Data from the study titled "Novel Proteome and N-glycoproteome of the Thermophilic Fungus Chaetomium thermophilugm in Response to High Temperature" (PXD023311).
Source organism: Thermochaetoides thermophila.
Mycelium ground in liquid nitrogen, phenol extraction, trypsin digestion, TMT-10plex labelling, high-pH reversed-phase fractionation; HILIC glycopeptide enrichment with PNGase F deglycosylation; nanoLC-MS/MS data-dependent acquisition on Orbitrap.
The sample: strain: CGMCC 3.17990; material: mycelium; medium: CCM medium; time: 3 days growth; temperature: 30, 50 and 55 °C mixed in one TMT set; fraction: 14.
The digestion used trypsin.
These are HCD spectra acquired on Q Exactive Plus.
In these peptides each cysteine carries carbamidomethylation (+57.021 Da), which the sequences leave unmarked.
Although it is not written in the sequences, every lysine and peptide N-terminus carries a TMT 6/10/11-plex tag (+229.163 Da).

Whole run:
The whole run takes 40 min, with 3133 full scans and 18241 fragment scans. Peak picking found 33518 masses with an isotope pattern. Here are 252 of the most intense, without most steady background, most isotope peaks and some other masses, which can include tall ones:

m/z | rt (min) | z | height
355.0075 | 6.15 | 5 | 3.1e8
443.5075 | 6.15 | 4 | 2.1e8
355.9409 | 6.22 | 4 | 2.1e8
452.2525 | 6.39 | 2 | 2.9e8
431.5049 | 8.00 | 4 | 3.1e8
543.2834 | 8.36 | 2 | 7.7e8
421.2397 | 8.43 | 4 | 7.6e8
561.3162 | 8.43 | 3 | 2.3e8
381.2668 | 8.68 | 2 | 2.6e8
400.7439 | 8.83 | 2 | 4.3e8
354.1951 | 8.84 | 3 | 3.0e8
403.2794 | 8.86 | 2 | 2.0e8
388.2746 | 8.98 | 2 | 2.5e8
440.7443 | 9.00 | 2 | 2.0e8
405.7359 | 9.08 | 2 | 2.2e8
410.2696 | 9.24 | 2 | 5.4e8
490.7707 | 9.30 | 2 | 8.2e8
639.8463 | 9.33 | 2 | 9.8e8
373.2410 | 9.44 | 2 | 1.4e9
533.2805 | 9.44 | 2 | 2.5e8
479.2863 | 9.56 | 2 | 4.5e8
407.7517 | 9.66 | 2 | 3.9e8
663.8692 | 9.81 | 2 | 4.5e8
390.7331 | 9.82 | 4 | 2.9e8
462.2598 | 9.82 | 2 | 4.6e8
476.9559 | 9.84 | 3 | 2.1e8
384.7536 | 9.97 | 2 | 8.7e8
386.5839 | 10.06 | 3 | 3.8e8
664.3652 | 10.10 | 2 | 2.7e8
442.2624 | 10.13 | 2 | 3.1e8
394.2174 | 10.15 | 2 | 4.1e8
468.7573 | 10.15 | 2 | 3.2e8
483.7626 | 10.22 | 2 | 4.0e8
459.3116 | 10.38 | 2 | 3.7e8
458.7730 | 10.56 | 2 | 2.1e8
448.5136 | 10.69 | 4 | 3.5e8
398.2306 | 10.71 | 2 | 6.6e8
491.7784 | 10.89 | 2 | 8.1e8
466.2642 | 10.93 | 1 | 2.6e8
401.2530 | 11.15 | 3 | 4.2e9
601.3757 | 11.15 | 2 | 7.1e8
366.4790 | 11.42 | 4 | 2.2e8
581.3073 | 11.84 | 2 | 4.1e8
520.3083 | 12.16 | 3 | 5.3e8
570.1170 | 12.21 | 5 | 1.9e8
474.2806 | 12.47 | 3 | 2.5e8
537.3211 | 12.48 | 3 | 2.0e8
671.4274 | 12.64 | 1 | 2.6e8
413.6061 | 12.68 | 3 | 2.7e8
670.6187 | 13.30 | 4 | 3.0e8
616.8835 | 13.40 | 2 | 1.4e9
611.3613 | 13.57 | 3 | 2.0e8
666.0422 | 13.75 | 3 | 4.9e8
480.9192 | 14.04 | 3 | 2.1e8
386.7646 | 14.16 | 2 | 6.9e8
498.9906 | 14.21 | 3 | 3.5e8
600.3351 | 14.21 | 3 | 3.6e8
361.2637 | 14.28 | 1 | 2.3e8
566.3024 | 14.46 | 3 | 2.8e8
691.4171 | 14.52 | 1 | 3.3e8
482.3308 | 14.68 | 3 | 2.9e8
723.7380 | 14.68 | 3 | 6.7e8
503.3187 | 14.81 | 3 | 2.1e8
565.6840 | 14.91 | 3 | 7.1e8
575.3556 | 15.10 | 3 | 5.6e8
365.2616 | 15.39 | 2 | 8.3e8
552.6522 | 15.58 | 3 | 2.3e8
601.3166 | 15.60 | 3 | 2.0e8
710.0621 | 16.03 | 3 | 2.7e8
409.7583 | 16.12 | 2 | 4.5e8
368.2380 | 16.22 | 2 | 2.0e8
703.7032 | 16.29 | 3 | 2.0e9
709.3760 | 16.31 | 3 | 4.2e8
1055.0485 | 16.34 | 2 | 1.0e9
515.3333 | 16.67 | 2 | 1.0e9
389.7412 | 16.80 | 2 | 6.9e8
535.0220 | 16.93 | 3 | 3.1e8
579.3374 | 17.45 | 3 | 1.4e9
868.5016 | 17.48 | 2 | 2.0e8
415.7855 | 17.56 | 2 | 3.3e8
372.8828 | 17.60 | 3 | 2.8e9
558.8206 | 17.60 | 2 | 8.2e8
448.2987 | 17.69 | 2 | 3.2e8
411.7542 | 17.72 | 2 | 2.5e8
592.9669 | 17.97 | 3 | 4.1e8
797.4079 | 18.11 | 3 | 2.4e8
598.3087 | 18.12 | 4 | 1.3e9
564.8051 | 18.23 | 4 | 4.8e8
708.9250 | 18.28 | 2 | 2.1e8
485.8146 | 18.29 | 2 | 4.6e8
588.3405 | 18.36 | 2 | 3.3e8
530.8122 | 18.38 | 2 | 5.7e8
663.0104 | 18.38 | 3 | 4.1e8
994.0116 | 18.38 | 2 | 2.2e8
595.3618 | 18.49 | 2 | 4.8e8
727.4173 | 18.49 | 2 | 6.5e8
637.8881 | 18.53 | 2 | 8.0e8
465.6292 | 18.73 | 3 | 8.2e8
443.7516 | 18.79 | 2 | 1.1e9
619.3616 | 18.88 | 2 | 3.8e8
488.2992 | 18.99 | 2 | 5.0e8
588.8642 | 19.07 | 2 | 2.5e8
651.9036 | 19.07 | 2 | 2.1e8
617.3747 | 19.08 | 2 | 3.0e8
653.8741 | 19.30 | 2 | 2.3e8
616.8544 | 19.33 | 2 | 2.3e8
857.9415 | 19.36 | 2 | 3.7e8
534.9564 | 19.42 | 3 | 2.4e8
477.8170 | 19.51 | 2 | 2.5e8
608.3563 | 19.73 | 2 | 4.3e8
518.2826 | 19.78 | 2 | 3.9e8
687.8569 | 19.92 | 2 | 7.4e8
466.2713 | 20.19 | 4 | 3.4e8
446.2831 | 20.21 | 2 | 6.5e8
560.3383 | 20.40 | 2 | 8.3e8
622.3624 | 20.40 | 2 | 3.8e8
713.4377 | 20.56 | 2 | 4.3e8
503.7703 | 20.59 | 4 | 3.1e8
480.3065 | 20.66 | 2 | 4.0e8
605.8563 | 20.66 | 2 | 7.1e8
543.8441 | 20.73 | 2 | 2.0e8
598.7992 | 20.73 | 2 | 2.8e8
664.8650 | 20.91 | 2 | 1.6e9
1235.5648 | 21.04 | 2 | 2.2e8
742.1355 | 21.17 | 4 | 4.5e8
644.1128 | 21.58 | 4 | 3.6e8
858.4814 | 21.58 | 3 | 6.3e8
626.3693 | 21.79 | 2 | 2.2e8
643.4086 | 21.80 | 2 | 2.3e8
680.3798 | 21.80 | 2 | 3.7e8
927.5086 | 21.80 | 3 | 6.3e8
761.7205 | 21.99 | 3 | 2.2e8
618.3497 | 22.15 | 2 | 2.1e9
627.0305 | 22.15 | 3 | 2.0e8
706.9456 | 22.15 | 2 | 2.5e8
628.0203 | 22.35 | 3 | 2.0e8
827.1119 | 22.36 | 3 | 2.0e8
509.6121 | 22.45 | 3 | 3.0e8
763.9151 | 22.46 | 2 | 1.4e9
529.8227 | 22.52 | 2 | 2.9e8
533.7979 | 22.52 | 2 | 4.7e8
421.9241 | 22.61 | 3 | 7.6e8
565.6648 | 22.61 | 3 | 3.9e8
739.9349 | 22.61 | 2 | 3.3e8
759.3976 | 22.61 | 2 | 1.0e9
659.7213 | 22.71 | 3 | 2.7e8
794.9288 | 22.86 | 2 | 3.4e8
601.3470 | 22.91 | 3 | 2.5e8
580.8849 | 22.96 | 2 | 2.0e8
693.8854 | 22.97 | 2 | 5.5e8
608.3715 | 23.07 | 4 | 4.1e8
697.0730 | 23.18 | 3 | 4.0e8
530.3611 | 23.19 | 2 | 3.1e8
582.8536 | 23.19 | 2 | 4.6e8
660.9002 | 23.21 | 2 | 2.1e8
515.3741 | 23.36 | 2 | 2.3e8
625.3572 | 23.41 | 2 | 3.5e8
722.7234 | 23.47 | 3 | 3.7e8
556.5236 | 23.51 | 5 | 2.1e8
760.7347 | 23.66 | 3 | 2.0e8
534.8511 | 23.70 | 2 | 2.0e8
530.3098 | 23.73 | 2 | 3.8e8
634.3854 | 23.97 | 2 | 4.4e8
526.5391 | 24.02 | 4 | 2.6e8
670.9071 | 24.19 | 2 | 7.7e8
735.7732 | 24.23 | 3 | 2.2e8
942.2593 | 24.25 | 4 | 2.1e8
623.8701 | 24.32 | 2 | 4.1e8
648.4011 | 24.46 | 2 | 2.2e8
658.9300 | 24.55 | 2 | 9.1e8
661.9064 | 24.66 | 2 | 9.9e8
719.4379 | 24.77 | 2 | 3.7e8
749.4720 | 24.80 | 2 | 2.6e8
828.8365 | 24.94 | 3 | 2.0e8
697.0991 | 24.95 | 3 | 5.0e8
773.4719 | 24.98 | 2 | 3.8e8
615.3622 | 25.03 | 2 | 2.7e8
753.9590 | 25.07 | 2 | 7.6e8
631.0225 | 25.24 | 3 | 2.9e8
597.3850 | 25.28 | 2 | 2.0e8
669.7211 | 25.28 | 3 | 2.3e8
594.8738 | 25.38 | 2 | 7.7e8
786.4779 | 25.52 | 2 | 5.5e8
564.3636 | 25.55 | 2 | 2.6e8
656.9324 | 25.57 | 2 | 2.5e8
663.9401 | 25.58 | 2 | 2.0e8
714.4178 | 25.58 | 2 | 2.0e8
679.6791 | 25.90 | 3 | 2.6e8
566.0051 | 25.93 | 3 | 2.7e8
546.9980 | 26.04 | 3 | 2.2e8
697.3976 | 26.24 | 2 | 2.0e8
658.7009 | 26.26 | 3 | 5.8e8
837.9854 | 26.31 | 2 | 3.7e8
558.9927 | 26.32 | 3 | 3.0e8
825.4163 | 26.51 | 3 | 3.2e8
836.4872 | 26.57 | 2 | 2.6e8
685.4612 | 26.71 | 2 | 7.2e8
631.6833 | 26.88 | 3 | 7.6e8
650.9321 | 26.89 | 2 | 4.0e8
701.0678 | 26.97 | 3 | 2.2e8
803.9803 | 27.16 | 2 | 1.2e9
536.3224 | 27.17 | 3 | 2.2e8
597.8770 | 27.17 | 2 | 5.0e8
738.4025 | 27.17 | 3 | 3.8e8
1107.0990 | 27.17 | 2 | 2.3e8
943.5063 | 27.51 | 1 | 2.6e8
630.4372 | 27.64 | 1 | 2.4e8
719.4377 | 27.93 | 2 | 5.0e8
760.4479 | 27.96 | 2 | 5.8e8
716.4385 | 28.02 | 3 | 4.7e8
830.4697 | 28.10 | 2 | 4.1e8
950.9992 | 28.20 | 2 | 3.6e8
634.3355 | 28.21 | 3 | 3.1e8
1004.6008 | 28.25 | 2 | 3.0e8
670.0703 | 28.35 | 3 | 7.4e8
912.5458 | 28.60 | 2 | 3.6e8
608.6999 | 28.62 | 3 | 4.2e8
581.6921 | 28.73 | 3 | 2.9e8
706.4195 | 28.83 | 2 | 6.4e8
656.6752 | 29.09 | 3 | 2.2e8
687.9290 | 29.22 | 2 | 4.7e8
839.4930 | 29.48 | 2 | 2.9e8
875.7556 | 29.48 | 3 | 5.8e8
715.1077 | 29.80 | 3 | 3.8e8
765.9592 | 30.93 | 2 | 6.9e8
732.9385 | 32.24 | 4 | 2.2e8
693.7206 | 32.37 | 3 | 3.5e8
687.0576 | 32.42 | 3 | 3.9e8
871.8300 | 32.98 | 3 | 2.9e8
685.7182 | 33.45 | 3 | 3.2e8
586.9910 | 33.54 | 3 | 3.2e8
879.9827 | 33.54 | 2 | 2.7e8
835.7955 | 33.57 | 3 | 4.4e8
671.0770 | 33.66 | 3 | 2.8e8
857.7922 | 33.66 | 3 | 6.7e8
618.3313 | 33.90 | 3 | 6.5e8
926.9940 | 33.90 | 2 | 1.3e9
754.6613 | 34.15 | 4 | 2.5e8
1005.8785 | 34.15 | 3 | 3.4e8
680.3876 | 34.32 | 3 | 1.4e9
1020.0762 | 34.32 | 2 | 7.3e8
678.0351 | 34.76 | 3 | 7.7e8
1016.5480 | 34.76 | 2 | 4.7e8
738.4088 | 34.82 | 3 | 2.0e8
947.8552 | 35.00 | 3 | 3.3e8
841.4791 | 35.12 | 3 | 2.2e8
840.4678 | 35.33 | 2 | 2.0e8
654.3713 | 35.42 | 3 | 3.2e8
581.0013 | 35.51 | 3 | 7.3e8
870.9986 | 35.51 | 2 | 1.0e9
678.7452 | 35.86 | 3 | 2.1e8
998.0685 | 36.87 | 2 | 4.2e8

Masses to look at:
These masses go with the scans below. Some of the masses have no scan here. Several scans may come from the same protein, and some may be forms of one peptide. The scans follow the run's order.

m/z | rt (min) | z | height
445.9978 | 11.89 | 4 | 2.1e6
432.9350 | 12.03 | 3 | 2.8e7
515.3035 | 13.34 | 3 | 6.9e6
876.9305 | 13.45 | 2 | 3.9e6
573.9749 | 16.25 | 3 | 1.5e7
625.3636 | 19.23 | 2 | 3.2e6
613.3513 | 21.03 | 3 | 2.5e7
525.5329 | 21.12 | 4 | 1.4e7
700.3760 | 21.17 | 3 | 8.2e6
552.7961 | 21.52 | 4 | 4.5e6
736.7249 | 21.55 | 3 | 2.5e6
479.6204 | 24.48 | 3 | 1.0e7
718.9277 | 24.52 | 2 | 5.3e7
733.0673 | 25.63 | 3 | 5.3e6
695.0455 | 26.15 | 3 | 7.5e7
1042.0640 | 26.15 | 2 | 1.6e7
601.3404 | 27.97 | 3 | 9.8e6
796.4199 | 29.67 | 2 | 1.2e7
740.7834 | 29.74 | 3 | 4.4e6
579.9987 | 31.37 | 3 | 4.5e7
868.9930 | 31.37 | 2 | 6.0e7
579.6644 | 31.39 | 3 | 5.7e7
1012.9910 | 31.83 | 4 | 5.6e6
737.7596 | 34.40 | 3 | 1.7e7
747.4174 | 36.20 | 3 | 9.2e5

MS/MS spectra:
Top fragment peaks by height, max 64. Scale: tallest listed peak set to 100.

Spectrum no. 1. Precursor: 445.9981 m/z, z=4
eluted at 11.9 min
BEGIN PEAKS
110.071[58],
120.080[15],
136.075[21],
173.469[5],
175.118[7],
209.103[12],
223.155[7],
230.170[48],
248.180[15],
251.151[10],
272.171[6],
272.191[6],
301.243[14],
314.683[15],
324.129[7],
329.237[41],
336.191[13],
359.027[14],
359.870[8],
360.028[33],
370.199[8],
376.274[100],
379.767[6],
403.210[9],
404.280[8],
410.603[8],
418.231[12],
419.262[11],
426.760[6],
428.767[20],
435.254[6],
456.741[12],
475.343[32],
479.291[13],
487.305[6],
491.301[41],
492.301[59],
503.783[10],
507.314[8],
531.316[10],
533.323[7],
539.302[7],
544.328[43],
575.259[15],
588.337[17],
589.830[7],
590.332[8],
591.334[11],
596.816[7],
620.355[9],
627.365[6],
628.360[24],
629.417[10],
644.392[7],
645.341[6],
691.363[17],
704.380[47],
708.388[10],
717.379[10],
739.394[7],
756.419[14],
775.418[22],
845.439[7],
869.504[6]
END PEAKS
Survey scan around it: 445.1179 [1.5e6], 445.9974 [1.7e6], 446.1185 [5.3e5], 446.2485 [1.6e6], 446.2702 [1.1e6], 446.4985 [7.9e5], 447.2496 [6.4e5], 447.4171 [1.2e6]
Peak annotations: y1 +K at 376.274, y2 +D at 491.301, y3 +H at 628.360, y3++ at 314.683, y4 +Q at 756.419, y5 +I at 869.504, y5++ at 435.254, y6++ +H at 503.783, y6+++ at 336.191, y7++ +A at 539.302, y7+++ at 359.870, y8++ +D at 596.816, y9++ +P at 645.341, b1 +V at 329.237, b2 +Y at 492.301, b4 +PD at 704.380, b5 +A at 775.418, b6++ +H at 456.741, y4-NH3 at 739.394, y4-NH3++ at 370.199, a1 at 301.243, internal AH at 209.103, internal HI-CO at 223.155, internal HI at 251.151, internal DAH at 324.129, immonium H at 110.071, immonium Y at 136.075, whole tag at 230.170
Rank 1: VYPDAHIQHDK
Reliability: 99%
Protein: RNA helicase (CTHT_0009470, G0S0B9, Chaetomium thermophilum)

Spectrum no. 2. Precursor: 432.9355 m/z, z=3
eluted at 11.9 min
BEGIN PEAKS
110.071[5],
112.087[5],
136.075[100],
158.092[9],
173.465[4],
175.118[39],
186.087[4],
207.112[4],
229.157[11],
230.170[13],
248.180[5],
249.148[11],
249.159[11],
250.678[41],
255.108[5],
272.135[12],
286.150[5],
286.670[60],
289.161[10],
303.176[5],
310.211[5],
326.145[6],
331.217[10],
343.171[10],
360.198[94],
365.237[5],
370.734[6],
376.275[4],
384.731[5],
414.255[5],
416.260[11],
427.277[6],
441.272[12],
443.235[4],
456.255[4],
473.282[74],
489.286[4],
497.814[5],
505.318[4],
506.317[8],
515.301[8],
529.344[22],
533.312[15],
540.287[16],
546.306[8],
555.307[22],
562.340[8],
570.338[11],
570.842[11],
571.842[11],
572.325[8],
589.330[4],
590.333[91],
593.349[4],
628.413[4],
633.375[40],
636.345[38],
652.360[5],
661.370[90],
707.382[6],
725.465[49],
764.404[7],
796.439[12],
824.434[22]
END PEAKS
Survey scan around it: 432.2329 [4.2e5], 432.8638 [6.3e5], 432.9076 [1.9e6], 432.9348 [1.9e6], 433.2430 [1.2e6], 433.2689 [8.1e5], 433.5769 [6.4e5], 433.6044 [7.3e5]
Peak annotations: y1 +R at 175.118, y2 +Q at 303.176, y3 +I at 416.260, y4 +L at 529.344, y5 +V at 628.413, y6 +P at 725.465, b2++ +AR at 229.157, b3++ +D at 286.670, b5++ +PV at 384.731, b6++ +L at 441.272, b7++ +I at 497.814, y1-NH3 at 158.092, y2-NH3 at 286.150, b3-NH3 at 555.307, b4-NH3 at 652.360, internal PVL at 310.211, immonium R-NH3 at 112.087, whole tag at 230.170
Rank 1: ARDPVLIQR
Reliability: 99%
Protein: Aminopeptidase (CTHT_0067310, G0SGR7, Chaetomium thermophilum)

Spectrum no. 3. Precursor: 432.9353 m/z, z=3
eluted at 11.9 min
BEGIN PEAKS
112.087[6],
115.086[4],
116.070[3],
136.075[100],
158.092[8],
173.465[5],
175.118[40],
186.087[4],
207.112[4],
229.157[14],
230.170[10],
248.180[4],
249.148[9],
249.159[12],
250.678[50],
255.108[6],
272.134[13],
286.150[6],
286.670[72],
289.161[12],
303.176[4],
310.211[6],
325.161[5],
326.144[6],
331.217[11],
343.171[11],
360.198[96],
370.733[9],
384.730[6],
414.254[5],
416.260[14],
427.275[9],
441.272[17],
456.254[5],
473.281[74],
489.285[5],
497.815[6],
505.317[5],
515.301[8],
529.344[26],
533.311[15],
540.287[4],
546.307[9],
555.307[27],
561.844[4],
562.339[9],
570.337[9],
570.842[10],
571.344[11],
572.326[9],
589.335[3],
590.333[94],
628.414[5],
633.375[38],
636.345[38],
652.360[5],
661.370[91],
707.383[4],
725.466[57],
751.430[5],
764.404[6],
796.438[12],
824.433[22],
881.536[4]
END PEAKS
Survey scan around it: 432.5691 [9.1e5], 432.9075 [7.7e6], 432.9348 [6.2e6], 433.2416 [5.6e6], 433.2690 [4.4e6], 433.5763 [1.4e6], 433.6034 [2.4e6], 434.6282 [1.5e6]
Same precursor as scan 2 and at about the same time. Shared peaks include that scan's b6++, b7++, y1, y2, y3, y4, y5 and y6.
Peak annotations: y1 +R at 175.118, y2 +Q at 303.176, y3 +I at 416.260, y4 +L at 529.344, y5 +V at 628.414, y6 +P at 725.466, b2++ +AR at 229.157, b3++ +D at 286.670, b5++ +PV at 384.730, b6 +L at 881.536, b6++ at 441.272, b7++ +I at 497.815, b8++ +Q at 561.844, y1-NH3 at 158.092, y2-NH3 at 286.150, b3-NH3 at 555.307, b4-NH3 at 652.360, b5-NH3 at 751.430, internal PVL at 310.211, immonium R-NH3 at 112.087, whole tag at 230.170
Rank 1: ARDPVLIQR
Reliability: 99%
Protein: Aminopeptidase (CTHT_0067310, G0SGR7, Chaetomium thermophilum)

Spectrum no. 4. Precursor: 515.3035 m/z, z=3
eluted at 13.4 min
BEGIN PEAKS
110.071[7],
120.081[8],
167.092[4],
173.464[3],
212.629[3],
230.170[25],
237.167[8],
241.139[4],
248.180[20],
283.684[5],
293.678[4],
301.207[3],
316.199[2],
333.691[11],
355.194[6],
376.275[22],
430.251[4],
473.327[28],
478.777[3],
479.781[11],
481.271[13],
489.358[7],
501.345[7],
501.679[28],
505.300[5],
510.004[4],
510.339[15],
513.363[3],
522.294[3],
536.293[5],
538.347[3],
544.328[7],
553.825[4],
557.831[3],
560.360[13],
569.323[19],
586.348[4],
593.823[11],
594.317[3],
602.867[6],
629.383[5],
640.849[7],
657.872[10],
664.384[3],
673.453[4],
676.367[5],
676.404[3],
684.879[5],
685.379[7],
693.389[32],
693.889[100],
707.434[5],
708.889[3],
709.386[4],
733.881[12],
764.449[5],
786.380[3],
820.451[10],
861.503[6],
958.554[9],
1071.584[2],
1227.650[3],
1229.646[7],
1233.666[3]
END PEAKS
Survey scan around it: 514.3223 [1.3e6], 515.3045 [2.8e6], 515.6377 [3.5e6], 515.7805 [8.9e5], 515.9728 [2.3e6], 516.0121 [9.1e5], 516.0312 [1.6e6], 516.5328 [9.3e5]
Peak annotations: y1 +K at 376.275, y2 +P at 473.327, y2++ at 237.167, y3 +S at 560.360, y4 +F at 707.434, y5 +G at 764.449, y6 +P at 861.503, y7 +P at 958.554, y7++ at 479.781, y8++ +R at 557.831, b1 +A at 301.207, b2 +E at 430.251, b3 +R at 586.348, b3++ at 293.678, b8 at 1071.584, b8++ at 536.293, b3-NH3 at 569.323, b4-NH3++ at 333.691, b6-NH3 at 820.451, immonium F at 120.081, whole tag at 230.170
Rank 1: AERPPGFSPK
Reliability: 99%
Protein: Pseudouridine synthase RsuA/RluA-like domain-containing protein (CTHT_0046360, G0S9L9, Chaetomium thermophilum)

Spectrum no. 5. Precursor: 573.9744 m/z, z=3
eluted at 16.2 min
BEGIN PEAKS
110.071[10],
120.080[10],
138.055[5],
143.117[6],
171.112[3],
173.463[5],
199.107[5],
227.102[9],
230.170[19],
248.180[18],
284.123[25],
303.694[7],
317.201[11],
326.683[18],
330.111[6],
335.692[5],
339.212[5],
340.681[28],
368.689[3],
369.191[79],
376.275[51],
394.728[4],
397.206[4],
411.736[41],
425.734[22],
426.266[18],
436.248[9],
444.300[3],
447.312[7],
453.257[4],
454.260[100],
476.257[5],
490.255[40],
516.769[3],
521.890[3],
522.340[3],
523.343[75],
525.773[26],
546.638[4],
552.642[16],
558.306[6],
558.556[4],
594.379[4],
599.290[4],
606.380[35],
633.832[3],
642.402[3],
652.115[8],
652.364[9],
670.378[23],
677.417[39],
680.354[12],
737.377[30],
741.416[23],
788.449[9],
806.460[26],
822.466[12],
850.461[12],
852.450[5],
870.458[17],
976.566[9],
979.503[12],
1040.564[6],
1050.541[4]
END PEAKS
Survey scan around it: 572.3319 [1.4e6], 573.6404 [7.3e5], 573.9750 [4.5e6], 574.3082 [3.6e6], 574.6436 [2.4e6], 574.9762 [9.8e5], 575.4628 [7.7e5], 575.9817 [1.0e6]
Peak annotations: y1 +K at 376.275, y2 +F at 523.343, y3 +M[Oxidation] at 670.378, y3++ at 335.692, y4 +A at 741.416, y5 +E at 870.458, y7 +GI at 1040.564, y9++ +PE at 633.832, b1 +S at 317.201, b2 +H at 454.260, b4 +PE at 680.354, b4++ at 340.681, b5 +G at 737.377, b5++ at 369.191, b6 +I at 850.461, b6++ at 425.734, b7 +E at 979.503, b7++ at 490.255, b8 +A at 1050.541, b8++ at 525.773, b9++ +M[Oxidation] at 599.290, y3-CH4SO at 606.380, y3-H2O at 652.364, y3-CH4SO++ at 303.694, y4-CH4SO at 677.417, y5-CH4SO at 806.460, y5-H2O at 852.450, y7-CH4SO at 976.566, b2-H2O at 436.248, b8-H2O++ at 516.769, a2 at 426.266, a6 at 822.466, precursor-CH4SO+++ at 552.642, internal GI-CO at 143.117, internal GI at 171.112, internal PE-CO at 199.107, internal PE at 227.102, internal PEG at 284.123, internal PEGI at 397.206, immonium H at 110.071, immonium F at 120.080, whole tag at 230.170
Rank 1: SHPEGIEAM[Oxidation]FK
Reliability: 99%
Protein: Aminopeptidase (CTHT_0067310, G0SGR7, Chaetomium thermophilum)

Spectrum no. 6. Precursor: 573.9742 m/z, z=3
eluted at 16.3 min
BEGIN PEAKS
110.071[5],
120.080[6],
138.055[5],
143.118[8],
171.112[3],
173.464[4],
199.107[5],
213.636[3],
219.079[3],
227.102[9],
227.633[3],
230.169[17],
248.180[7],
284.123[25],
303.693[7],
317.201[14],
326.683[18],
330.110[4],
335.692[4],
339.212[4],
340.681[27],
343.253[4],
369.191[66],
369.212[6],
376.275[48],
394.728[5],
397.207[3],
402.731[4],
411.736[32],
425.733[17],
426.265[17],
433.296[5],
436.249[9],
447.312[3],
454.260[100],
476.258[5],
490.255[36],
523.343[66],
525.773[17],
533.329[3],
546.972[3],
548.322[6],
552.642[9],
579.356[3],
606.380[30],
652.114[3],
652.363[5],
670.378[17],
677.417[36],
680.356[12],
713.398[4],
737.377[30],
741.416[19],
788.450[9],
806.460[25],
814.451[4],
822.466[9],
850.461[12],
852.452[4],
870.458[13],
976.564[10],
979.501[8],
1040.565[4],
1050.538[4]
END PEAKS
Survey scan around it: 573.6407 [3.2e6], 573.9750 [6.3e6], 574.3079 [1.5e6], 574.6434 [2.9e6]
Same precursor as scan 5 and at about the same time. Shared peaks include that scan's b8++, y1, y2, y3, y3++, y4, y5 and y7.
Peak annotations: y1 +K at 376.275, y2 +F at 523.343, y3 +M[Oxidation] at 670.378, y3++ at 335.692, y4 +A at 741.416, y5 +E at 870.458, y7 +GI at 1040.565, b1 +S at 317.201, b2 +H at 454.260, b2++ at 227.633, b4 +PE at 680.356, b4++ at 340.681, b5 +G at 737.377, b5++ at 369.191, b6 +I at 850.461, b6++ at 425.733, b7 +E at 979.501, b7++ at 490.255, b8 +A at 1050.538, b8++ at 525.773, y3-CH4SO at 606.380, y3-H2O at 652.363, y3-CH4SO++ at 303.693, y4-CH4SO at 677.417, y5-CH4SO at 806.460, y5-H2O at 852.452, y7-CH4SO at 976.564, b2-H2O at 436.249, a2 at 426.265, a6 at 822.466, precursor-CH4SO+++ at 552.642, internal GI-CO at 143.118, internal GI at 171.112, internal PE-CO at 199.107, internal AM[Oxidation] at 219.079, internal PE at 227.102, internal PEG at 284.123, internal PEGI at 397.207, immonium H at 110.071, immonium F at 120.080, whole tag at 230.169
Rank 1: SHPEGIEAM[Oxidation]FK
Reliability: 99%
Protein: Aminopeptidase (CTHT_0067310, G0SGR7, Chaetomium thermophilum)

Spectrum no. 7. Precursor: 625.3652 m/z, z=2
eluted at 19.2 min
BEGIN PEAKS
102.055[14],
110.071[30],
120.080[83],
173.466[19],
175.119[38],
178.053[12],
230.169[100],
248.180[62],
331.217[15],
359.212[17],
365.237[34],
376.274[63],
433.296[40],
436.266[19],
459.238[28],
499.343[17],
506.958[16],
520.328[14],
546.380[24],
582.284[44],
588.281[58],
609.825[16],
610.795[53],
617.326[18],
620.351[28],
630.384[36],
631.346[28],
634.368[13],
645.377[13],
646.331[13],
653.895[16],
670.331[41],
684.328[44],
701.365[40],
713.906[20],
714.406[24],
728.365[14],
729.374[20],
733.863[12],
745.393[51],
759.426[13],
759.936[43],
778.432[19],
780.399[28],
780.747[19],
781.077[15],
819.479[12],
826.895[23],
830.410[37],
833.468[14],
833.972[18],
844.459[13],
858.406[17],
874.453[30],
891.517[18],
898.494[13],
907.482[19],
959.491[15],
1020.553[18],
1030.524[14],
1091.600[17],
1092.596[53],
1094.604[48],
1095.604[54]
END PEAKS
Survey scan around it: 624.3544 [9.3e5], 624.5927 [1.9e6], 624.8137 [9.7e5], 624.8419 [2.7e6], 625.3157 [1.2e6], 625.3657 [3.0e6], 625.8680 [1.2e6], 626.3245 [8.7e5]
Peak annotations: y1 +K at 376.274, y6 at 907.482, b5 at 759.426, b6 +D at 874.453, y4-H2O++ at 359.212, whole tag at 230.169
Rank 1: LGDMLDK
Reliability: 80%
Lower-ranked matches: LGVMPPPPGR (prob. 5%); another sequence or form (prob. 15%)
Protein: Centrosomin N-terminal motif 1 domain-containing protein (CTHT_0049070, G0SB66, Chaetomium thermophilum), if the peptide is right

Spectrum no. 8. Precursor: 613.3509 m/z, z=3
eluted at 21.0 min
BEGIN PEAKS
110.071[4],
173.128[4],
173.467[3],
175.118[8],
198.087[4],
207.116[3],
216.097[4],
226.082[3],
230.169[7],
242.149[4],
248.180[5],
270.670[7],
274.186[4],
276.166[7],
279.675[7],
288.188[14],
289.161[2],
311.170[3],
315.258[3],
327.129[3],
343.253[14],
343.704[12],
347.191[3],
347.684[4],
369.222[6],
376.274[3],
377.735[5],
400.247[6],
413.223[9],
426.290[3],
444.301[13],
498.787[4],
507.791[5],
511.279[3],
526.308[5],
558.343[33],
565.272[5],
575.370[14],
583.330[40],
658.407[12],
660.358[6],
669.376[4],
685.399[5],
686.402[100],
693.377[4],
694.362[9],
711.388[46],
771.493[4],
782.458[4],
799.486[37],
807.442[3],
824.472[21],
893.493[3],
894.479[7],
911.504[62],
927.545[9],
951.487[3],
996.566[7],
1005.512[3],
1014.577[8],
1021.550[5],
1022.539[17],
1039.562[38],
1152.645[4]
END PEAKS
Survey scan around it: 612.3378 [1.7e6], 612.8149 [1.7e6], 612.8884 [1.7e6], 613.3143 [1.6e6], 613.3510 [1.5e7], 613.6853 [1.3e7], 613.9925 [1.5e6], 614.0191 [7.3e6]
Peak annotations: y1 +R at 175.118, y2 +T at 276.166, y3 +H at 413.223, y3++ at 207.116, y4 +L at 526.308, y5 +G at 583.330, y6 +Q at 711.388, y7 +L at 824.472, y8 +S at 911.504, y9 +Q at 1039.562, y10 +L at 1152.645, b1 +I at 343.253, b2 +T at 444.301, b3 +N at 558.343, b4 +Q at 686.402, b5 +L at 799.486, b6 +Q at 927.545, b7 +S at 1014.577, y6-H2O at 693.377, y6-NH3 at 694.362, y6-H2O++ at 347.191, y6-NH3++ at 347.684, y7-NH3 at 807.442, y8-H2O at 893.493, y8-NH3 at 894.479, y9-H2O at 1021.550, y9-NH3 at 1022.539, y9-H2O++ at 511.279, b2-H2O at 426.290, b4-NH3 at 669.376, b5-NH3 at 782.458, b7-H2O at 996.566, a1 at 315.258, a4 at 658.407, a5 at 771.493, internal TN-H2O at 198.087, internal TN at 216.097, internal QL at 242.149, immonium H at 110.071, whole tag at 230.169
Rank 1: ITNQLQSLQGLHTR
Reliability: 99%
Protein: 26S proteasome regulatory subunit-like protein (CTHT_0005020, G0RY12, Chaetomium thermophilum)

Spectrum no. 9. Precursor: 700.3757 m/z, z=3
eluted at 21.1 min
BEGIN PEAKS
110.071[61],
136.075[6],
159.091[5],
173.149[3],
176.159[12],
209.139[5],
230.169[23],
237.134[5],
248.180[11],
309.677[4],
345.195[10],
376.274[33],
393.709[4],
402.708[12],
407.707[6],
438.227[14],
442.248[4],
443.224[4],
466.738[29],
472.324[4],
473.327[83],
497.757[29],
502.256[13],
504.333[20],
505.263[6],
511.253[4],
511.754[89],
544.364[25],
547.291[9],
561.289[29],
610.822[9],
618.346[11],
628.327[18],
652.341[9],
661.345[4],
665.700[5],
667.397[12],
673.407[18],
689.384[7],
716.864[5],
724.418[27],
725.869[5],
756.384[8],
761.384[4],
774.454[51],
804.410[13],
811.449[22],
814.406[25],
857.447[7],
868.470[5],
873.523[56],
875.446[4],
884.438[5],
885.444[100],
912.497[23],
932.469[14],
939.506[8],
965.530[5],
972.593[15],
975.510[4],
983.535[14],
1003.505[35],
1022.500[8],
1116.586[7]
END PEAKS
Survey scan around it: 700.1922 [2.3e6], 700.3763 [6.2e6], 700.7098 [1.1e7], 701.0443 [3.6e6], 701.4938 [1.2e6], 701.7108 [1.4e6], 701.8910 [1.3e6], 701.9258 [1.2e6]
Peak annotations: y1 +K at 376.274, y2 +Q at 504.333, y3 +Y at 667.397, y4 +G at 724.418, y5 +S at 811.449, y6 +T at 912.497, y7 +A at 983.535, b3 +AGM[Oxidation] at 505.263, b4 +I at 618.346, b5 +A at 689.384, b6 +D at 804.410, b7 +A at 875.446, b8 +G at 932.469, b9 +A at 1003.505, b10 +L at 1116.586, y7-H2O at 965.530, b8-CH4SO at 868.470, b9-CH4SO at 939.506, a9 at 975.510, immonium Y at 136.075, whole tag at 230.169
Rank 1: AGM[Oxidation]IADAGALATSGYQK
Reliability: 99%
Protein: Aminopeptidase (CTHT_0067310, G0SGR7, Chaetomium thermophilum)

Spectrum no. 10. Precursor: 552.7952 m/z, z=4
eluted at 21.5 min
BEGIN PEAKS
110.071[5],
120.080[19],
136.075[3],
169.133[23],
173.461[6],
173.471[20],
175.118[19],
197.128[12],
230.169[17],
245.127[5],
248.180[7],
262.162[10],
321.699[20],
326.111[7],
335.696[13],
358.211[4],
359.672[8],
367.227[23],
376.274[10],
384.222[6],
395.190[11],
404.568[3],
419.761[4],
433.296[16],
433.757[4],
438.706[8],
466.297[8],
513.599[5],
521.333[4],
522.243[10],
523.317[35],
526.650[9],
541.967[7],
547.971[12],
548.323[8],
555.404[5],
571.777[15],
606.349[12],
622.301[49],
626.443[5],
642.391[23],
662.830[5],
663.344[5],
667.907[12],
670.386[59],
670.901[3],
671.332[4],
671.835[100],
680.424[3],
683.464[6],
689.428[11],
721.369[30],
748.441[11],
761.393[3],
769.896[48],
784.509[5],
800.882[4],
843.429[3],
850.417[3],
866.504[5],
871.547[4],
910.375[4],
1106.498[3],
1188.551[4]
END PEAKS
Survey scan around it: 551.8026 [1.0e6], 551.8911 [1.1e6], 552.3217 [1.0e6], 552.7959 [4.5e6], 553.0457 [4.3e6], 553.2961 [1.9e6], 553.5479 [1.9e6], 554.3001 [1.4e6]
Peak annotations: y1 +K at 376.274, y2 +G at 433.296, y3 +D at 548.323, y4 +D at 663.344, y7++ +TE[Cation:Na]Q at 522.243, y8++ +V at 571.777, y9++ +T at 622.301, y10++ +V at 671.835, y11++ +V at 721.369, y12++ +P at 769.896, y13++ +F at 843.429, b1 +H at 367.227, b2 +V at 466.297, b3 +G at 523.317, b3++ at 262.162, b4 +F at 670.386, b4++ at 335.696, b5++ +P at 384.222, b6 +V at 866.504, b6++ at 433.757, y10-H2O++ at 662.830, a4 at 642.391, internal PV-CO at 169.133, internal PV at 197.128, internal FP at 245.127, immonium H at 110.071, immonium F at 120.080, whole tag at 230.169
Rank 1: HVGFPVVTVTEQDDGK and a sodium ion in place of a proton (+21.982 Da), position not fixed by the fragments
Reliability: 90%
Protein: Aminopeptidase (CTHT_0067310, G0SGR7, Chaetomium thermophilum)

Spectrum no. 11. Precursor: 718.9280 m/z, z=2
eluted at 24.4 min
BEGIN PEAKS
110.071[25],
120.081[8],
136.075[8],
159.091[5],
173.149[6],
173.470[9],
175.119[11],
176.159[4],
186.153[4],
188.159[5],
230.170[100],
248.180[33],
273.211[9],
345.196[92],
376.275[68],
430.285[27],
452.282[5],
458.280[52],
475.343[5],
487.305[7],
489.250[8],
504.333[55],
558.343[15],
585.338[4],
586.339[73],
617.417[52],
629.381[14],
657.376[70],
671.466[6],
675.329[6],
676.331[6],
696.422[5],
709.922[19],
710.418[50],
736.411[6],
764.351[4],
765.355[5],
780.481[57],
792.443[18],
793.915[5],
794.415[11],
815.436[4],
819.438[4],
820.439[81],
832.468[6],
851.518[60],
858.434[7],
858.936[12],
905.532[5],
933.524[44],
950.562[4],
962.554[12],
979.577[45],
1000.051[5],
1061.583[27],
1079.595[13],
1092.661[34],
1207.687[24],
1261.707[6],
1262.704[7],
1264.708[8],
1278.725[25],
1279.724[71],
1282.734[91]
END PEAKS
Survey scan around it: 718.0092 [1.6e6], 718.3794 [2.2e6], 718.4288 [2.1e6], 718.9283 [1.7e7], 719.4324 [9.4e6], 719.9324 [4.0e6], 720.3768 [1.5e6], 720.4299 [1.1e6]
Peak annotations: y1 +K at 376.275, y2 +Q at 504.333, y3 +L at 617.417, y4 +Y at 780.481, y5 +A at 851.518, y6 +Q at 979.577, y7 +I at 1092.661, b1 +D at 345.196, b2 +I at 458.280, b3 +Q at 586.339, b4 +A at 657.376, b5 +Y at 820.439, b6 +L at 933.524, b7 +Q at 1061.583, y2-NH3 at 487.305, y6-NH3 at 962.554, a2 at 430.285, a3 at 558.343, a4 at 629.381, a5 at 792.443, a6 at 905.532, precursor-H2O++ at 709.922, precursor-NH3++ at 710.418, immonium Y at 136.075, whole tag at 230.170
Rank 1: DIQAYLQK
Reliability: 99%
Protein: 26S proteasome regulatory subunit-like protein (CTHT_0005020, G0RY12, Chaetomium thermophilum)

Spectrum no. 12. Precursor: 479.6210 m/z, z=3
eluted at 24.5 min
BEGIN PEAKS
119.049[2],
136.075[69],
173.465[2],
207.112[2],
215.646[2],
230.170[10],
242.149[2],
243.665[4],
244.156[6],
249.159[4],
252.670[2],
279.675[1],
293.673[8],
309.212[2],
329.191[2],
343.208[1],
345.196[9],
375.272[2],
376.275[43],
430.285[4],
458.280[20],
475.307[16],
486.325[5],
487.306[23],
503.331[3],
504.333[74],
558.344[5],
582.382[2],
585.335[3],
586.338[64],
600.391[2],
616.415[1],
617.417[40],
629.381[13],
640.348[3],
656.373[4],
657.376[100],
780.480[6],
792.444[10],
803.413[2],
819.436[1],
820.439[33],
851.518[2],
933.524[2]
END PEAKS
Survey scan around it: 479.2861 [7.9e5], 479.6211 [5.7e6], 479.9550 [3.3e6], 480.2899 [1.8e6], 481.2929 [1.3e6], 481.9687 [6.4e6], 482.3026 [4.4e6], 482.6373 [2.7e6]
The same neutral mass as scan 11, in a different charge state and at about the same time. The peaks in common include that scan's b4, b5, b6, y1, y2, y3, y4 and y5.
Peak annotations: y1 +K at 376.275, y2 +Q at 504.333, y2++ at 252.670, y3 +L at 617.417, y3++ at 309.212, y4 +Y at 780.480, y5 +A at 851.518, b1 +D at 345.196, b2 +I at 458.280, b3 +Q at 586.338, b4 +A at 657.376, b5 +Y at 820.439, b6 +L at 933.524, y2-H2O at 486.325, y2-NH3 at 487.306, y2-NH3++ at 244.156, y3-NH3 at 600.391, b4-NH3 at 640.348, b5-NH3 at 803.413, a2 at 430.285, a3 at 558.344, a4 at 629.381, a5 at 792.444, internal IQ at 242.149, immonium Y at 136.075, whole tag at 230.170
Rank 1: DIQAYLQK
Reliability: 99%
Protein: 26S proteasome regulatory subunit-like protein (CTHT_0005020, G0RY12, Chaetomium thermophilum)

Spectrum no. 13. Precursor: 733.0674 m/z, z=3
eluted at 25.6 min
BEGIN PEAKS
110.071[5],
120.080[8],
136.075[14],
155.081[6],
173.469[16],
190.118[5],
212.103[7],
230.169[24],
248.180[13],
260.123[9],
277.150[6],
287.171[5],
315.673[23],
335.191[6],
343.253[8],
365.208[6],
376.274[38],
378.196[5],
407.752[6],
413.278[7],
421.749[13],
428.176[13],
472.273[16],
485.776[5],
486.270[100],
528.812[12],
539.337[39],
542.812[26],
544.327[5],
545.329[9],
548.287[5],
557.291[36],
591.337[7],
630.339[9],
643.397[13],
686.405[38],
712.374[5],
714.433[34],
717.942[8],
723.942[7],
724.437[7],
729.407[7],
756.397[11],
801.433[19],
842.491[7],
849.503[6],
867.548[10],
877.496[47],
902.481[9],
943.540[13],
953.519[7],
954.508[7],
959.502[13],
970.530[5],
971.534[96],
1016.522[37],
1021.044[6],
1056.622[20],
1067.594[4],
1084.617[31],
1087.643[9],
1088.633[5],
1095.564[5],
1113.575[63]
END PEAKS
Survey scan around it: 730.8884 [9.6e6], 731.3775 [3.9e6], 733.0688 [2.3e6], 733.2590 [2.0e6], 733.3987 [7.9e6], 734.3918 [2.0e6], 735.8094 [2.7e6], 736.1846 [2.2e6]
Peak annotations: y1 +K at 376.274, y2 +Y at 539.337, y3 +F at 686.405, y4 +D at 801.433, y5 +T at 902.481, y6 +G at 959.502, y7 +G at 1016.522, y8 +P at 1113.575, y8++ at 557.291, b3 +RED at 630.339, b3++ at 315.673, b4 +V at 729.407, b4++ at 365.208, b5 +L at 842.491, b5++ at 421.749, b6 +E at 971.534, b6++ at 486.270, b7 +I at 1084.617, b7++ at 542.812, b8++ +P at 591.337, b12++ at 756.397, y3-NH3++ at 335.191, y8-H2O at 1095.564, y8-H2O++ at 548.287, b4-NH3 at 712.374, b6-H2O at 953.519, b6-NH3 at 954.508, b7-NH3 at 1067.594, a6 at 943.540, a7 at 1056.622, internal PG at 155.081, internal PGG at 212.103, internal PGGTD at 428.176, immonium F at 120.080, immonium Y at 136.075, whole tag at 230.169
Rank 1: REDVLEIPGGTDFYK
Reliability: 99%
Protein: Aminopeptidase (CTHT_0067310, G0SGR7, Chaetomium thermophilum)

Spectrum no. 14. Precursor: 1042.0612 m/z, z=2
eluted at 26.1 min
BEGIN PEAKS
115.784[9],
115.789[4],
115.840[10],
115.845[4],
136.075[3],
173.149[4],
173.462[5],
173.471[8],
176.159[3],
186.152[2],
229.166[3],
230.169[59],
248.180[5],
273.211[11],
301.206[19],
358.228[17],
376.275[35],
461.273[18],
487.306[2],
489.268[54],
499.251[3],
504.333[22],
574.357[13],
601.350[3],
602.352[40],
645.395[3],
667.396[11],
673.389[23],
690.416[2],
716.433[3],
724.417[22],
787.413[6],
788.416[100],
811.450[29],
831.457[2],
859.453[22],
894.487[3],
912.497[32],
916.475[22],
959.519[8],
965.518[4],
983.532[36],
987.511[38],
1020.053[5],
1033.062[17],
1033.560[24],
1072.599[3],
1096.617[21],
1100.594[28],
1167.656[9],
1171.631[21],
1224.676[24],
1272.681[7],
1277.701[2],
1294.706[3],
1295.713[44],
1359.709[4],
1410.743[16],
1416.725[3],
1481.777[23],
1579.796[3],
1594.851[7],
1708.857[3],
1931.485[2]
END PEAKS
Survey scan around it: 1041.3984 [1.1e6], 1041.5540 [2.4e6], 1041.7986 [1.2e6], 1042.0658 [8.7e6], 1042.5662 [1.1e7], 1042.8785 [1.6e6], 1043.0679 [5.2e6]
Relative to scan 9, the neutral mass is about 16.00 Da lighter. Shared peaks include scan 9's y1, y2, y3, y4, y5, y6 and y7. Moved by the same mass: that scan's b3 to 489.268, b4 to 602.352, b5 to 673.389, b6 to 788.416, b7 to 859.453.
Peak annotations: y1 +K at 376.275, y2 +Q at 504.333, y3 +Y at 667.396, y4 +G at 724.417, y5 +S at 811.450, y6 +T at 912.497, y7 +A at 983.532, y8 +L at 1096.617, y9 +A at 1167.656, y10 +G at 1224.676, y11 +A at 1295.713, y12 +D at 1410.743, y13 +A at 1481.777, y14 +I at 1594.851, b1 +A at 301.206, b2 +G at 358.228, b3 +M at 489.268, b4 +I at 602.352, b5 +A at 673.389, b6 +D at 788.416, b7 +A at 859.453, b8 +G at 916.475, b9 +A at 987.511, b10 +L at 1100.594, b11 +A at 1171.631, b12 +T at 1272.681, b13 +S at 1359.709, b14 +G at 1416.725, b15 +Y at 1579.796, y2-NH3 at 487.306, y6-H2O at 894.487, y7-H2O at 965.518, y11-H2O at 1277.701, a1 at 273.211, a3 at 461.273, a4 at 574.357, a5 at 645.395, a7 at 831.457, a9 at 959.519, a10 at 1072.599, precursor-H2O++ at 1033.062, precursor-NH3++ at 1033.560, immonium Y at 136.075, whole tag at 230.169
Rank 1: AGMIADAGALATSGYQK
Reliability: 99%
Protein: Aminopeptidase (CTHT_0067310, G0SGR7, Chaetomium thermophilum)

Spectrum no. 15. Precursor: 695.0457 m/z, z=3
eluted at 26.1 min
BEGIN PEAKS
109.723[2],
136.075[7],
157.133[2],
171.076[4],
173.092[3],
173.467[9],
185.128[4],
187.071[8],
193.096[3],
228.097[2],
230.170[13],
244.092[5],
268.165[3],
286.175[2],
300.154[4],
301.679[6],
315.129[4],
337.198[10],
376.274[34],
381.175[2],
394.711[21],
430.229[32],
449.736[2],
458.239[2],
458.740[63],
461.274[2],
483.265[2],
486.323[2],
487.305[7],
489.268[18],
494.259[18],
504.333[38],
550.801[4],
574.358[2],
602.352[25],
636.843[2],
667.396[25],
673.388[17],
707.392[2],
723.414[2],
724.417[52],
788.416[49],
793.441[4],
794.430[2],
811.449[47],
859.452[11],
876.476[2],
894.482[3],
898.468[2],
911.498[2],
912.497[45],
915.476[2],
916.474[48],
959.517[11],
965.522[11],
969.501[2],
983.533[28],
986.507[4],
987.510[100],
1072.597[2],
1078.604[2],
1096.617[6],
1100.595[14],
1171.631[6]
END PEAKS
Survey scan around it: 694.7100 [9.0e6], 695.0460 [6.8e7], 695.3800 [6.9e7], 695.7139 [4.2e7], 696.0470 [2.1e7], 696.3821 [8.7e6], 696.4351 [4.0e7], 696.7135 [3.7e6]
The same neutral mass as scan 14, in a different charge state and at about the same time. Recurring here: scan 14's y1, y2, y3, y4, y5, y6, y7 and y8.
Peak annotations: y1 +K at 376.274, y2 +Q at 504.333, y3 +Y at 667.396, y4 +G at 724.417, y5 +S at 811.449, y6 +T at 912.497, y7 +A at 983.533, y8 +L at 1096.617, b3 +AGM at 489.268, b4 +I at 602.352, b5 +A at 673.388, b6 +D at 788.416, b7 +A at 859.452, b8 +G at 916.474, b9 +A at 987.510, b10 +L at 1100.595, b11 +A at 1171.631, y2-H2O at 486.323, y2-NH3 at 487.305, y4-NH3 at 707.392, y5-H2O at 793.441, y5-NH3 at 794.430, y6-H2O at 894.482, y7-H2O at 965.522, y7-H2O++ at 483.265, y8-H2O at 1078.604, b8-H2O at 898.468, b9-H2O at 969.501, a3 at 461.274, a4 at 574.358, a9 at 959.517, a10 at 1072.597, internal IA-CO at 157.133, internal AT at 173.092, internal IA at 185.128, internal AD at 187.071, internal DAG at 244.092, internal LAT-H2O at 268.165, internal LAT at 286.175, internal IAD at 300.154, internal ADAG at 315.129, immonium Y at 136.075, whole tag at 230.170
Rank 1: AGMIADAGALATSGYQK
Reliability: 99%
Protein: Aminopeptidase (CTHT_0067310, G0SGR7, Chaetomium thermophilum)

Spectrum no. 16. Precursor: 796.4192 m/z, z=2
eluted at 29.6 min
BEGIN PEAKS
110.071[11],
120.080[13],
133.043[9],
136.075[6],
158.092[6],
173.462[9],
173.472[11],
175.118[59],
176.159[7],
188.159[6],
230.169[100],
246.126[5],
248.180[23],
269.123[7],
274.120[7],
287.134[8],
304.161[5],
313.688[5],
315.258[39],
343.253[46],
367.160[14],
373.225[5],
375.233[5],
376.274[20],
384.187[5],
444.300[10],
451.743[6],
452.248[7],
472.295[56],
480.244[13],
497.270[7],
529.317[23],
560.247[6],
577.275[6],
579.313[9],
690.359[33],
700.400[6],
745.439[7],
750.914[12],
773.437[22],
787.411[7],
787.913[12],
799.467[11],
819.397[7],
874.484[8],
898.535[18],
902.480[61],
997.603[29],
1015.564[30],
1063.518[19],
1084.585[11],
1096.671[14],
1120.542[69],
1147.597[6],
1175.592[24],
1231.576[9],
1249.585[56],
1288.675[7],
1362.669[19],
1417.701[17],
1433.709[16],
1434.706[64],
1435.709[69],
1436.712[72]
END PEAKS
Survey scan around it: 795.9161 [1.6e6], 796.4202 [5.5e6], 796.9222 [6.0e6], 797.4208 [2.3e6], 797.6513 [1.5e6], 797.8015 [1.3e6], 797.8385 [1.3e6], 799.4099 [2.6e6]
Peak annotations: y1 +R at 175.118, y2 +E at 304.161, y4 +CI at 577.275, y5 +L at 690.359, y6 +E at 819.397, y8 +PF at 1063.518, y9 +G at 1120.542, y10 +E at 1249.585, b1 +I at 343.253, b2 +E at 472.295, b3 +G at 529.317, b5 +PF at 773.437, b6 +E at 902.480, b7 +L at 1015.564, b8 +C at 1175.592, b9 +I at 1288.675, y1-NH3 at 158.092, y2-NH3 at 287.134, y4-NH3 at 560.247, y10-H2O at 1231.576, a1 at 315.258, a2 at 444.300, a5 at 745.439, a6 at 874.484, a8 at 1147.597, precursor-H2O++ at 787.411, precursor-NH3++ at 787.913, internal LC-CO at 246.126, internal LC at 274.120, immonium F at 120.080, immonium C(cam) at 133.043, whole tag at 230.169
Rank 1: IEGPFELCIER
Reliability: 99%
Protein: Putative complex I protein (CTHT_0011940, G0S110, Chaetomium thermophilum)

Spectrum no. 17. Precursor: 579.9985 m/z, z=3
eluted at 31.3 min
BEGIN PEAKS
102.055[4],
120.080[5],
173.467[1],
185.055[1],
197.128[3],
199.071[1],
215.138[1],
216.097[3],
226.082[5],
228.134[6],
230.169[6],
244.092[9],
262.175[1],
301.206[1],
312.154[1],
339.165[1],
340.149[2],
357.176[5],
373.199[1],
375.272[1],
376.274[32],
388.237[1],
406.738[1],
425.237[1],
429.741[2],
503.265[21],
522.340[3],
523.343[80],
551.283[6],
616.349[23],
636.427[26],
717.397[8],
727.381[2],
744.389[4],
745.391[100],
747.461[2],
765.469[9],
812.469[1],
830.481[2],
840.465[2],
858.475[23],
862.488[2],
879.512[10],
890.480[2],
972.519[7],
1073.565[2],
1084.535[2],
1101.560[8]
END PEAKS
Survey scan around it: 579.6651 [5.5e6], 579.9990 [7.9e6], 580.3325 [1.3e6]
Peak annotations: y1 +K at 376.274, y2 +F at 523.343, y2++ at 262.175, y3 +L at 636.427, y4 +E at 765.469, y5 +N at 879.512, b1 +A at 301.206, b2 +S at 388.237, b3 +D at 503.265, b4 +L at 616.349, b5 +E at 745.391, b6 +I at 858.475, b7 +N at 972.519, b8 +E at 1101.560, y4-H2O at 747.461, y5-NH3 at 862.488, b5-H2O at 727.381, b6-H2O at 840.465, b8-NH3 at 1084.535, a5 at 717.397, a6 at 830.481, a8 at 1073.565, internal NE-CO at 216.097, internal NE-H2O at 226.082, internal IN at 228.134, internal NE at 244.092, internal EIN-H2O at 339.165, internal EIN at 357.176, immonium E at 102.055, immonium F at 120.080, whole tag at 230.169
Rank 1: ASDLEINELFK selected as M+1
Reliability: 99%
Protein: 26S proteasome regulatory subunit-like protein (CTHT_0005020, G0RY12, Chaetomium thermophilum)

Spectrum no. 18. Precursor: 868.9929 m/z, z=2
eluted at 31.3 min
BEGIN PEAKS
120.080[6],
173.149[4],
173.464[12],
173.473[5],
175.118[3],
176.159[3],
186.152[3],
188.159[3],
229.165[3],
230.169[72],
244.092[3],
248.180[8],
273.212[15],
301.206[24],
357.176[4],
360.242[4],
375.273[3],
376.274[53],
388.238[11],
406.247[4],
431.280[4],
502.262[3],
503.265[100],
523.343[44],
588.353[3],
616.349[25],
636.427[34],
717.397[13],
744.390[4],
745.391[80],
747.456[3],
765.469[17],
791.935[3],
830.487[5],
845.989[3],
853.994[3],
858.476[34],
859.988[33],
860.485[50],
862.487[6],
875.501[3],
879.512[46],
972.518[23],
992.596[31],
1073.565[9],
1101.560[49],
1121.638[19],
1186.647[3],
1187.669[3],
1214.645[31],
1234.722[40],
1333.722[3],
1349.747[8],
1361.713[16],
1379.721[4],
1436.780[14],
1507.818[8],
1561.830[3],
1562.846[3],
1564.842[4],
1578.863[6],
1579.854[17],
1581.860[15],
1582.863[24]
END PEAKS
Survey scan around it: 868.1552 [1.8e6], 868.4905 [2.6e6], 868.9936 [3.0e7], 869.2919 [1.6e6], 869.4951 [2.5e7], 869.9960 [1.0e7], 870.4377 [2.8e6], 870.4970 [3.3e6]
Peak annotations: y1 +K at 376.274, y2 +F at 523.343, y3 +L at 636.427, y4 +E at 765.469, y5 +N at 879.512, y6 +I at 992.596, y7 +E at 1121.638, y8 +L at 1234.722, y9 +D at 1349.747, y10 +S at 1436.780, b1 +A at 301.206, b2 +S at 388.238, b3 +D at 503.265, b4 +L at 616.349, b5 +E at 745.391, b6 +I at 858.476, b7 +N at 972.518, b8 +E at 1101.560, b9 +L at 1214.645, b10 +F at 1361.713, y4-H2O at 747.456, y5-NH3 at 862.487, a1 at 273.212, a2 at 360.242, a4 at 588.353, a5 at 717.397, a8 at 1073.565, a9 at 1186.647, a10 at 1333.722, precursor-H2O++ at 859.988, precursor-NH3++ at 860.485, internal NE at 244.092, internal EIN at 357.176, immonium F at 120.080, whole tag at 230.169
Rank 1: ASDLEINELFK
Reliability: 99%
Protein: 26S proteasome regulatory subunit-like protein (CTHT_0005020, G0RY12, Chaetomium thermophilum)

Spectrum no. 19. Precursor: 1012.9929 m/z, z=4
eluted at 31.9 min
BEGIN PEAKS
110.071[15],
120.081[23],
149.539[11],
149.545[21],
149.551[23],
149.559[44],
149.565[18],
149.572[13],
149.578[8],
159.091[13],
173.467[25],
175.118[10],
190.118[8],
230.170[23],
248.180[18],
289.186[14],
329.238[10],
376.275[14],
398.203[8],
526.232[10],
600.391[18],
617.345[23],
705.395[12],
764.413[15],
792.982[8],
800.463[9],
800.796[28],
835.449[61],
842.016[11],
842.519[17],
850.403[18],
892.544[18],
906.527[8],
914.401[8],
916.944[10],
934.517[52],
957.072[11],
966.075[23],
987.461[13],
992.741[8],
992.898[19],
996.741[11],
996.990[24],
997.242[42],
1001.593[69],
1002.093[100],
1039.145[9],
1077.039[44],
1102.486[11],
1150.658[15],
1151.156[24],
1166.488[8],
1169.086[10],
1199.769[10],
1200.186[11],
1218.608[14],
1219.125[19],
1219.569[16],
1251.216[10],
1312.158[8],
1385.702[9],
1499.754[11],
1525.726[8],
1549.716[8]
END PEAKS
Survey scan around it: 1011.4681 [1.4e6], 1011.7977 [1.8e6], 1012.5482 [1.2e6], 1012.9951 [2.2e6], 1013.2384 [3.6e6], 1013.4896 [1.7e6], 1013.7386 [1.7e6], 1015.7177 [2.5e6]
Peak annotations: y1 +R at 175.118, y7 at 914.401, y8++ +H at 526.232, y9 +D at 1166.488, b1 +V at 329.238, b4 +SNS at 617.345, b5 +F at 764.413, b6 +A at 835.449, b7 +V at 934.517, b15++ at 1077.039, b17++ +PS at 1169.086, b18++ +V at 1218.608, y7-CH4SO at 850.403, y8-CH4SO at 987.461, y9-CH4SO at 1102.486, a7 at 906.527, precursor-CH4SO++++ at 996.741, immonium H at 110.071, immonium F at 120.081, immonium W at 159.091, whole tag at 230.170, precursor-CH4SO++++ 13C at 996.990, precursor-CH4SO++++ 13C2 at 997.242
Rank 1: VSNSFAVPFEEDEKDPSVWFLDHNYVESM[Oxidation]R selected as M+1
Reliability: 90%
Protein: 26S proteasome regulatory subunit-like protein (CTHT_0005020, G0RY12, Chaetomium thermophilum)

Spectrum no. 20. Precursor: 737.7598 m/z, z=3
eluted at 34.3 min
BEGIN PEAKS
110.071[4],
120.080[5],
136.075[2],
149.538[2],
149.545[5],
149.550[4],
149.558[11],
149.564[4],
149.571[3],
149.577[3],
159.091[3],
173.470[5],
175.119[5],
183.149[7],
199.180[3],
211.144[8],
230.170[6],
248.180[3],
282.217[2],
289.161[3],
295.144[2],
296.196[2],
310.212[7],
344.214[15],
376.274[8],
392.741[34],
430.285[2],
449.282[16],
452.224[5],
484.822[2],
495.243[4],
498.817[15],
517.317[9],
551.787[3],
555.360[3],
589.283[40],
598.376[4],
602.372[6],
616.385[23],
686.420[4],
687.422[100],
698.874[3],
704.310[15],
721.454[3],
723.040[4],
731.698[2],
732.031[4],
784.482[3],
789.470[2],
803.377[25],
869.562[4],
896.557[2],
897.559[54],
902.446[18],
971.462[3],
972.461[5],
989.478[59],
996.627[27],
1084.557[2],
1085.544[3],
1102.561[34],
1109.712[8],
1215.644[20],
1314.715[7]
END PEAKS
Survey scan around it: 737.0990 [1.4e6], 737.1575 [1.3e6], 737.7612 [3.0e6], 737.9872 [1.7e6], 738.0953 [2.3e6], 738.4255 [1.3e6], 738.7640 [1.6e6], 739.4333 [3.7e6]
Peak annotations: y1 +R at 175.119, y2 +N at 289.161, y3 +Y at 452.224, y4 +H at 589.283, y4++ at 295.144, y5 +D at 704.310, y6 +V at 803.377, y7 +V at 902.446, y8 +S at 989.478, y8++ at 495.243, y9 +L at 1102.561, y9++ at 551.787, y10 +L at 1215.644, y11 +V at 1314.715, b2 +TV at 430.285, b3 +S at 517.317, b4 +V at 616.385, b5 +A at 687.422, b6 +P at 784.482, b7 +L at 897.559, b8 +V at 996.627, b9 +L at 1109.712, y8-H2O at 971.462, y9-H2O at 1084.557, y9-NH3 at 1085.544, b4-H2O at 598.376, a7 at 869.562, internal PL-CO at 183.149, internal PL at 211.144, internal PLV at 310.212, immonium H at 110.071, immonium Y at 136.075, whole tag at 230.170
Rank 1: TVSVAPLVLLSVVDHYNR
Reliability: 99%
Protein: 26S proteasome regulatory subunit-like protein (CTHT_0005020, G0RY12, Chaetomium thermophilum)

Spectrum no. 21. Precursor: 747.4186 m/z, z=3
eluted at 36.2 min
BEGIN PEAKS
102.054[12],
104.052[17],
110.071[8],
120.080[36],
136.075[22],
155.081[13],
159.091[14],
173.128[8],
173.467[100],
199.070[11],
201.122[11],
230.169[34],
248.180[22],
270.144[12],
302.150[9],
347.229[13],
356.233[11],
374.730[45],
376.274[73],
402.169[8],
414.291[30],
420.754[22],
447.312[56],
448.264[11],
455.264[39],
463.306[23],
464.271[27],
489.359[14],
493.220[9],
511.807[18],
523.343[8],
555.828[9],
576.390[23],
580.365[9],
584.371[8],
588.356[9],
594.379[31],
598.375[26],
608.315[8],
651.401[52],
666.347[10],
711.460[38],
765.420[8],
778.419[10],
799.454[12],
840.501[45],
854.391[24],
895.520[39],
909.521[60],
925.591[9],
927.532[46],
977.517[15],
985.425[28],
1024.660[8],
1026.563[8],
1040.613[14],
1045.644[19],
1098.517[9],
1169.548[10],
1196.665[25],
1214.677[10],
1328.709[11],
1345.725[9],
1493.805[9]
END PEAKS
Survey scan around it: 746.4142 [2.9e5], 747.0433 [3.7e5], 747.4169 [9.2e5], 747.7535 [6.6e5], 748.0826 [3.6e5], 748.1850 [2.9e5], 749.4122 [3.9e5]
Peak annotations: y1 +K at 376.274, y2 +A at 447.312, y3 +F at 594.379, y4 +G at 651.401, y5++ +P at 374.730, y6 +F at 895.520, y6++ at 448.264, y7 +M at 1026.563, b2 +AL at 414.291, b4 +PS at 598.375, b5 +L at 711.460, b6 +E at 840.501, b7 +S at 927.532, b8 +L at 1040.613, b10 +SS at 1214.677, b11 +M at 1345.725, b4-H2O at 580.365, b7-H2O at 909.521, b10-H2O at 1196.665, internal PG at 155.081, internal SL-CO at 173.128, internal SL at 201.122, internal FPG at 302.150, immonium E at 102.054, immonium M at 104.052, immonium F at 120.080, whole tag at 230.169
Rank 1: ALPSLESLSSMFPGFAK
Reliability: 99%
Protein: Centrosomin N-terminal motif 1 domain-containing protein (CTHT_0049070, G0SB66, Chaetomium thermophilum)

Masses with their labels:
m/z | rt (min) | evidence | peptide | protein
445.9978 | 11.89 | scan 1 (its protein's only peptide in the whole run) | VYPDAHIQHDK | RNA helicase (G0S0B9) (rests on one peptide)
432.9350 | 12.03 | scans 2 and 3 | ARDPVLIQR | Aminopeptidase (G0SGR7)
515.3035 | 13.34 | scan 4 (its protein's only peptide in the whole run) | AERPPGFSPK | Pseudouridine synthase RsuA/RluA-like domain-containing protein (G0S9L9) (rests on one peptide)
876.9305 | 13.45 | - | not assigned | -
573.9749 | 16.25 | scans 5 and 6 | SHPEGIEAM[Oxidation]FK | Aminopeptidase (G0SGR7)
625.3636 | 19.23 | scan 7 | LGDMLDK (uncertain) | Centrosomin N-terminal motif 1 domain-containing protein (G0SB66), if the peptide is right
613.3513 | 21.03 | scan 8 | ITNQLQSLQGLHTR | 26S proteasome regulatory subunit-like protein (G0RY12)
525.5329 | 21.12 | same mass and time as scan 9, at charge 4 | AGM[Oxidation]IADAGALATSGYQK | Aminopeptidase (G0SGR7)
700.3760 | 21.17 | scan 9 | AGM[Oxidation]IADAGALATSGYQK | Aminopeptidase (G0SGR7)
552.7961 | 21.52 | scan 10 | HVGFPVVTVTEQDDGK + a sodium ion in place of a proton (+21.982 Da) (site open) | Aminopeptidase (G0SGR7)
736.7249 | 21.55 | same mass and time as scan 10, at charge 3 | HVGFPVVTVTEQDDGK + a sodium ion in place of a proton (+21.982 Da) (site open) | Aminopeptidase (G0SGR7)
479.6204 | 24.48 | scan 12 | DIQAYLQK | 26S proteasome regulatory subunit-like protein (G0RY12)
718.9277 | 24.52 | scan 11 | DIQAYLQK | 26S proteasome regulatory subunit-like protein (G0RY12)
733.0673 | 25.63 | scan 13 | REDVLEIPGGTDFYK | Aminopeptidase (G0SGR7)
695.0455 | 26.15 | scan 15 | AGMIADAGALATSGYQK | Aminopeptidase (G0SGR7)
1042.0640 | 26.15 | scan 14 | AGMIADAGALATSGYQK | Aminopeptidase (G0SGR7)
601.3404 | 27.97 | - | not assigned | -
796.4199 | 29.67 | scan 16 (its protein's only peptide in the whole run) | IEGPFELCIER | Putative complex I protein (G0S110) (rests on one peptide)
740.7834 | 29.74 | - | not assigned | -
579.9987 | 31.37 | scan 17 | ASDLEINELFK selected as M+1 | 26S proteasome regulatory subunit-like protein (G0RY12)
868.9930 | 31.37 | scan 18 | ASDLEINELFK | 26S proteasome regulatory subunit-like protein (G0RY12)
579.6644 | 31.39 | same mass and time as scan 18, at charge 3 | ASDLEINELFK | 26S proteasome regulatory subunit-like protein (G0RY12)
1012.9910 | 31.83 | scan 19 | VSNSFAVPFEEDEKDPSVWFLDHNYVESM[Oxidation]R selected as M+1 | 26S proteasome regulatory subunit-like protein (G0RY12)
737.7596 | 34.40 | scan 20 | TVSVAPLVLLSVVDHYNR | 26S proteasome regulatory subunit-like protein (G0RY12)
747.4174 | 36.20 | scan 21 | ALPSLESLSSMFPGFAK | Centrosomin N-terminal motif 1 domain-containing protein (G0SB66)

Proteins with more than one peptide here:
- Scans 2, 3, 5, 6, 9, 10, 13, 14 and 15: 5 peptides of Aminopeptidase (CTHT_0067310, G0SGR7, Chaetomium thermophilum). These scans cover residues 472-487, 532-546, 582-598, 755-763 and 787-797 of its 885 residues.
- Scans 8, 11, 12, 17, 18, 19 and 20: 5 peptides of 26S proteasome regulatory subunit-like protein (CTHT_0005020, G0RY12, Chaetomium thermophilum). These scans cover residues 16-33, 59-88, 112-122, 200-213 and 216-223 of its 353 residues.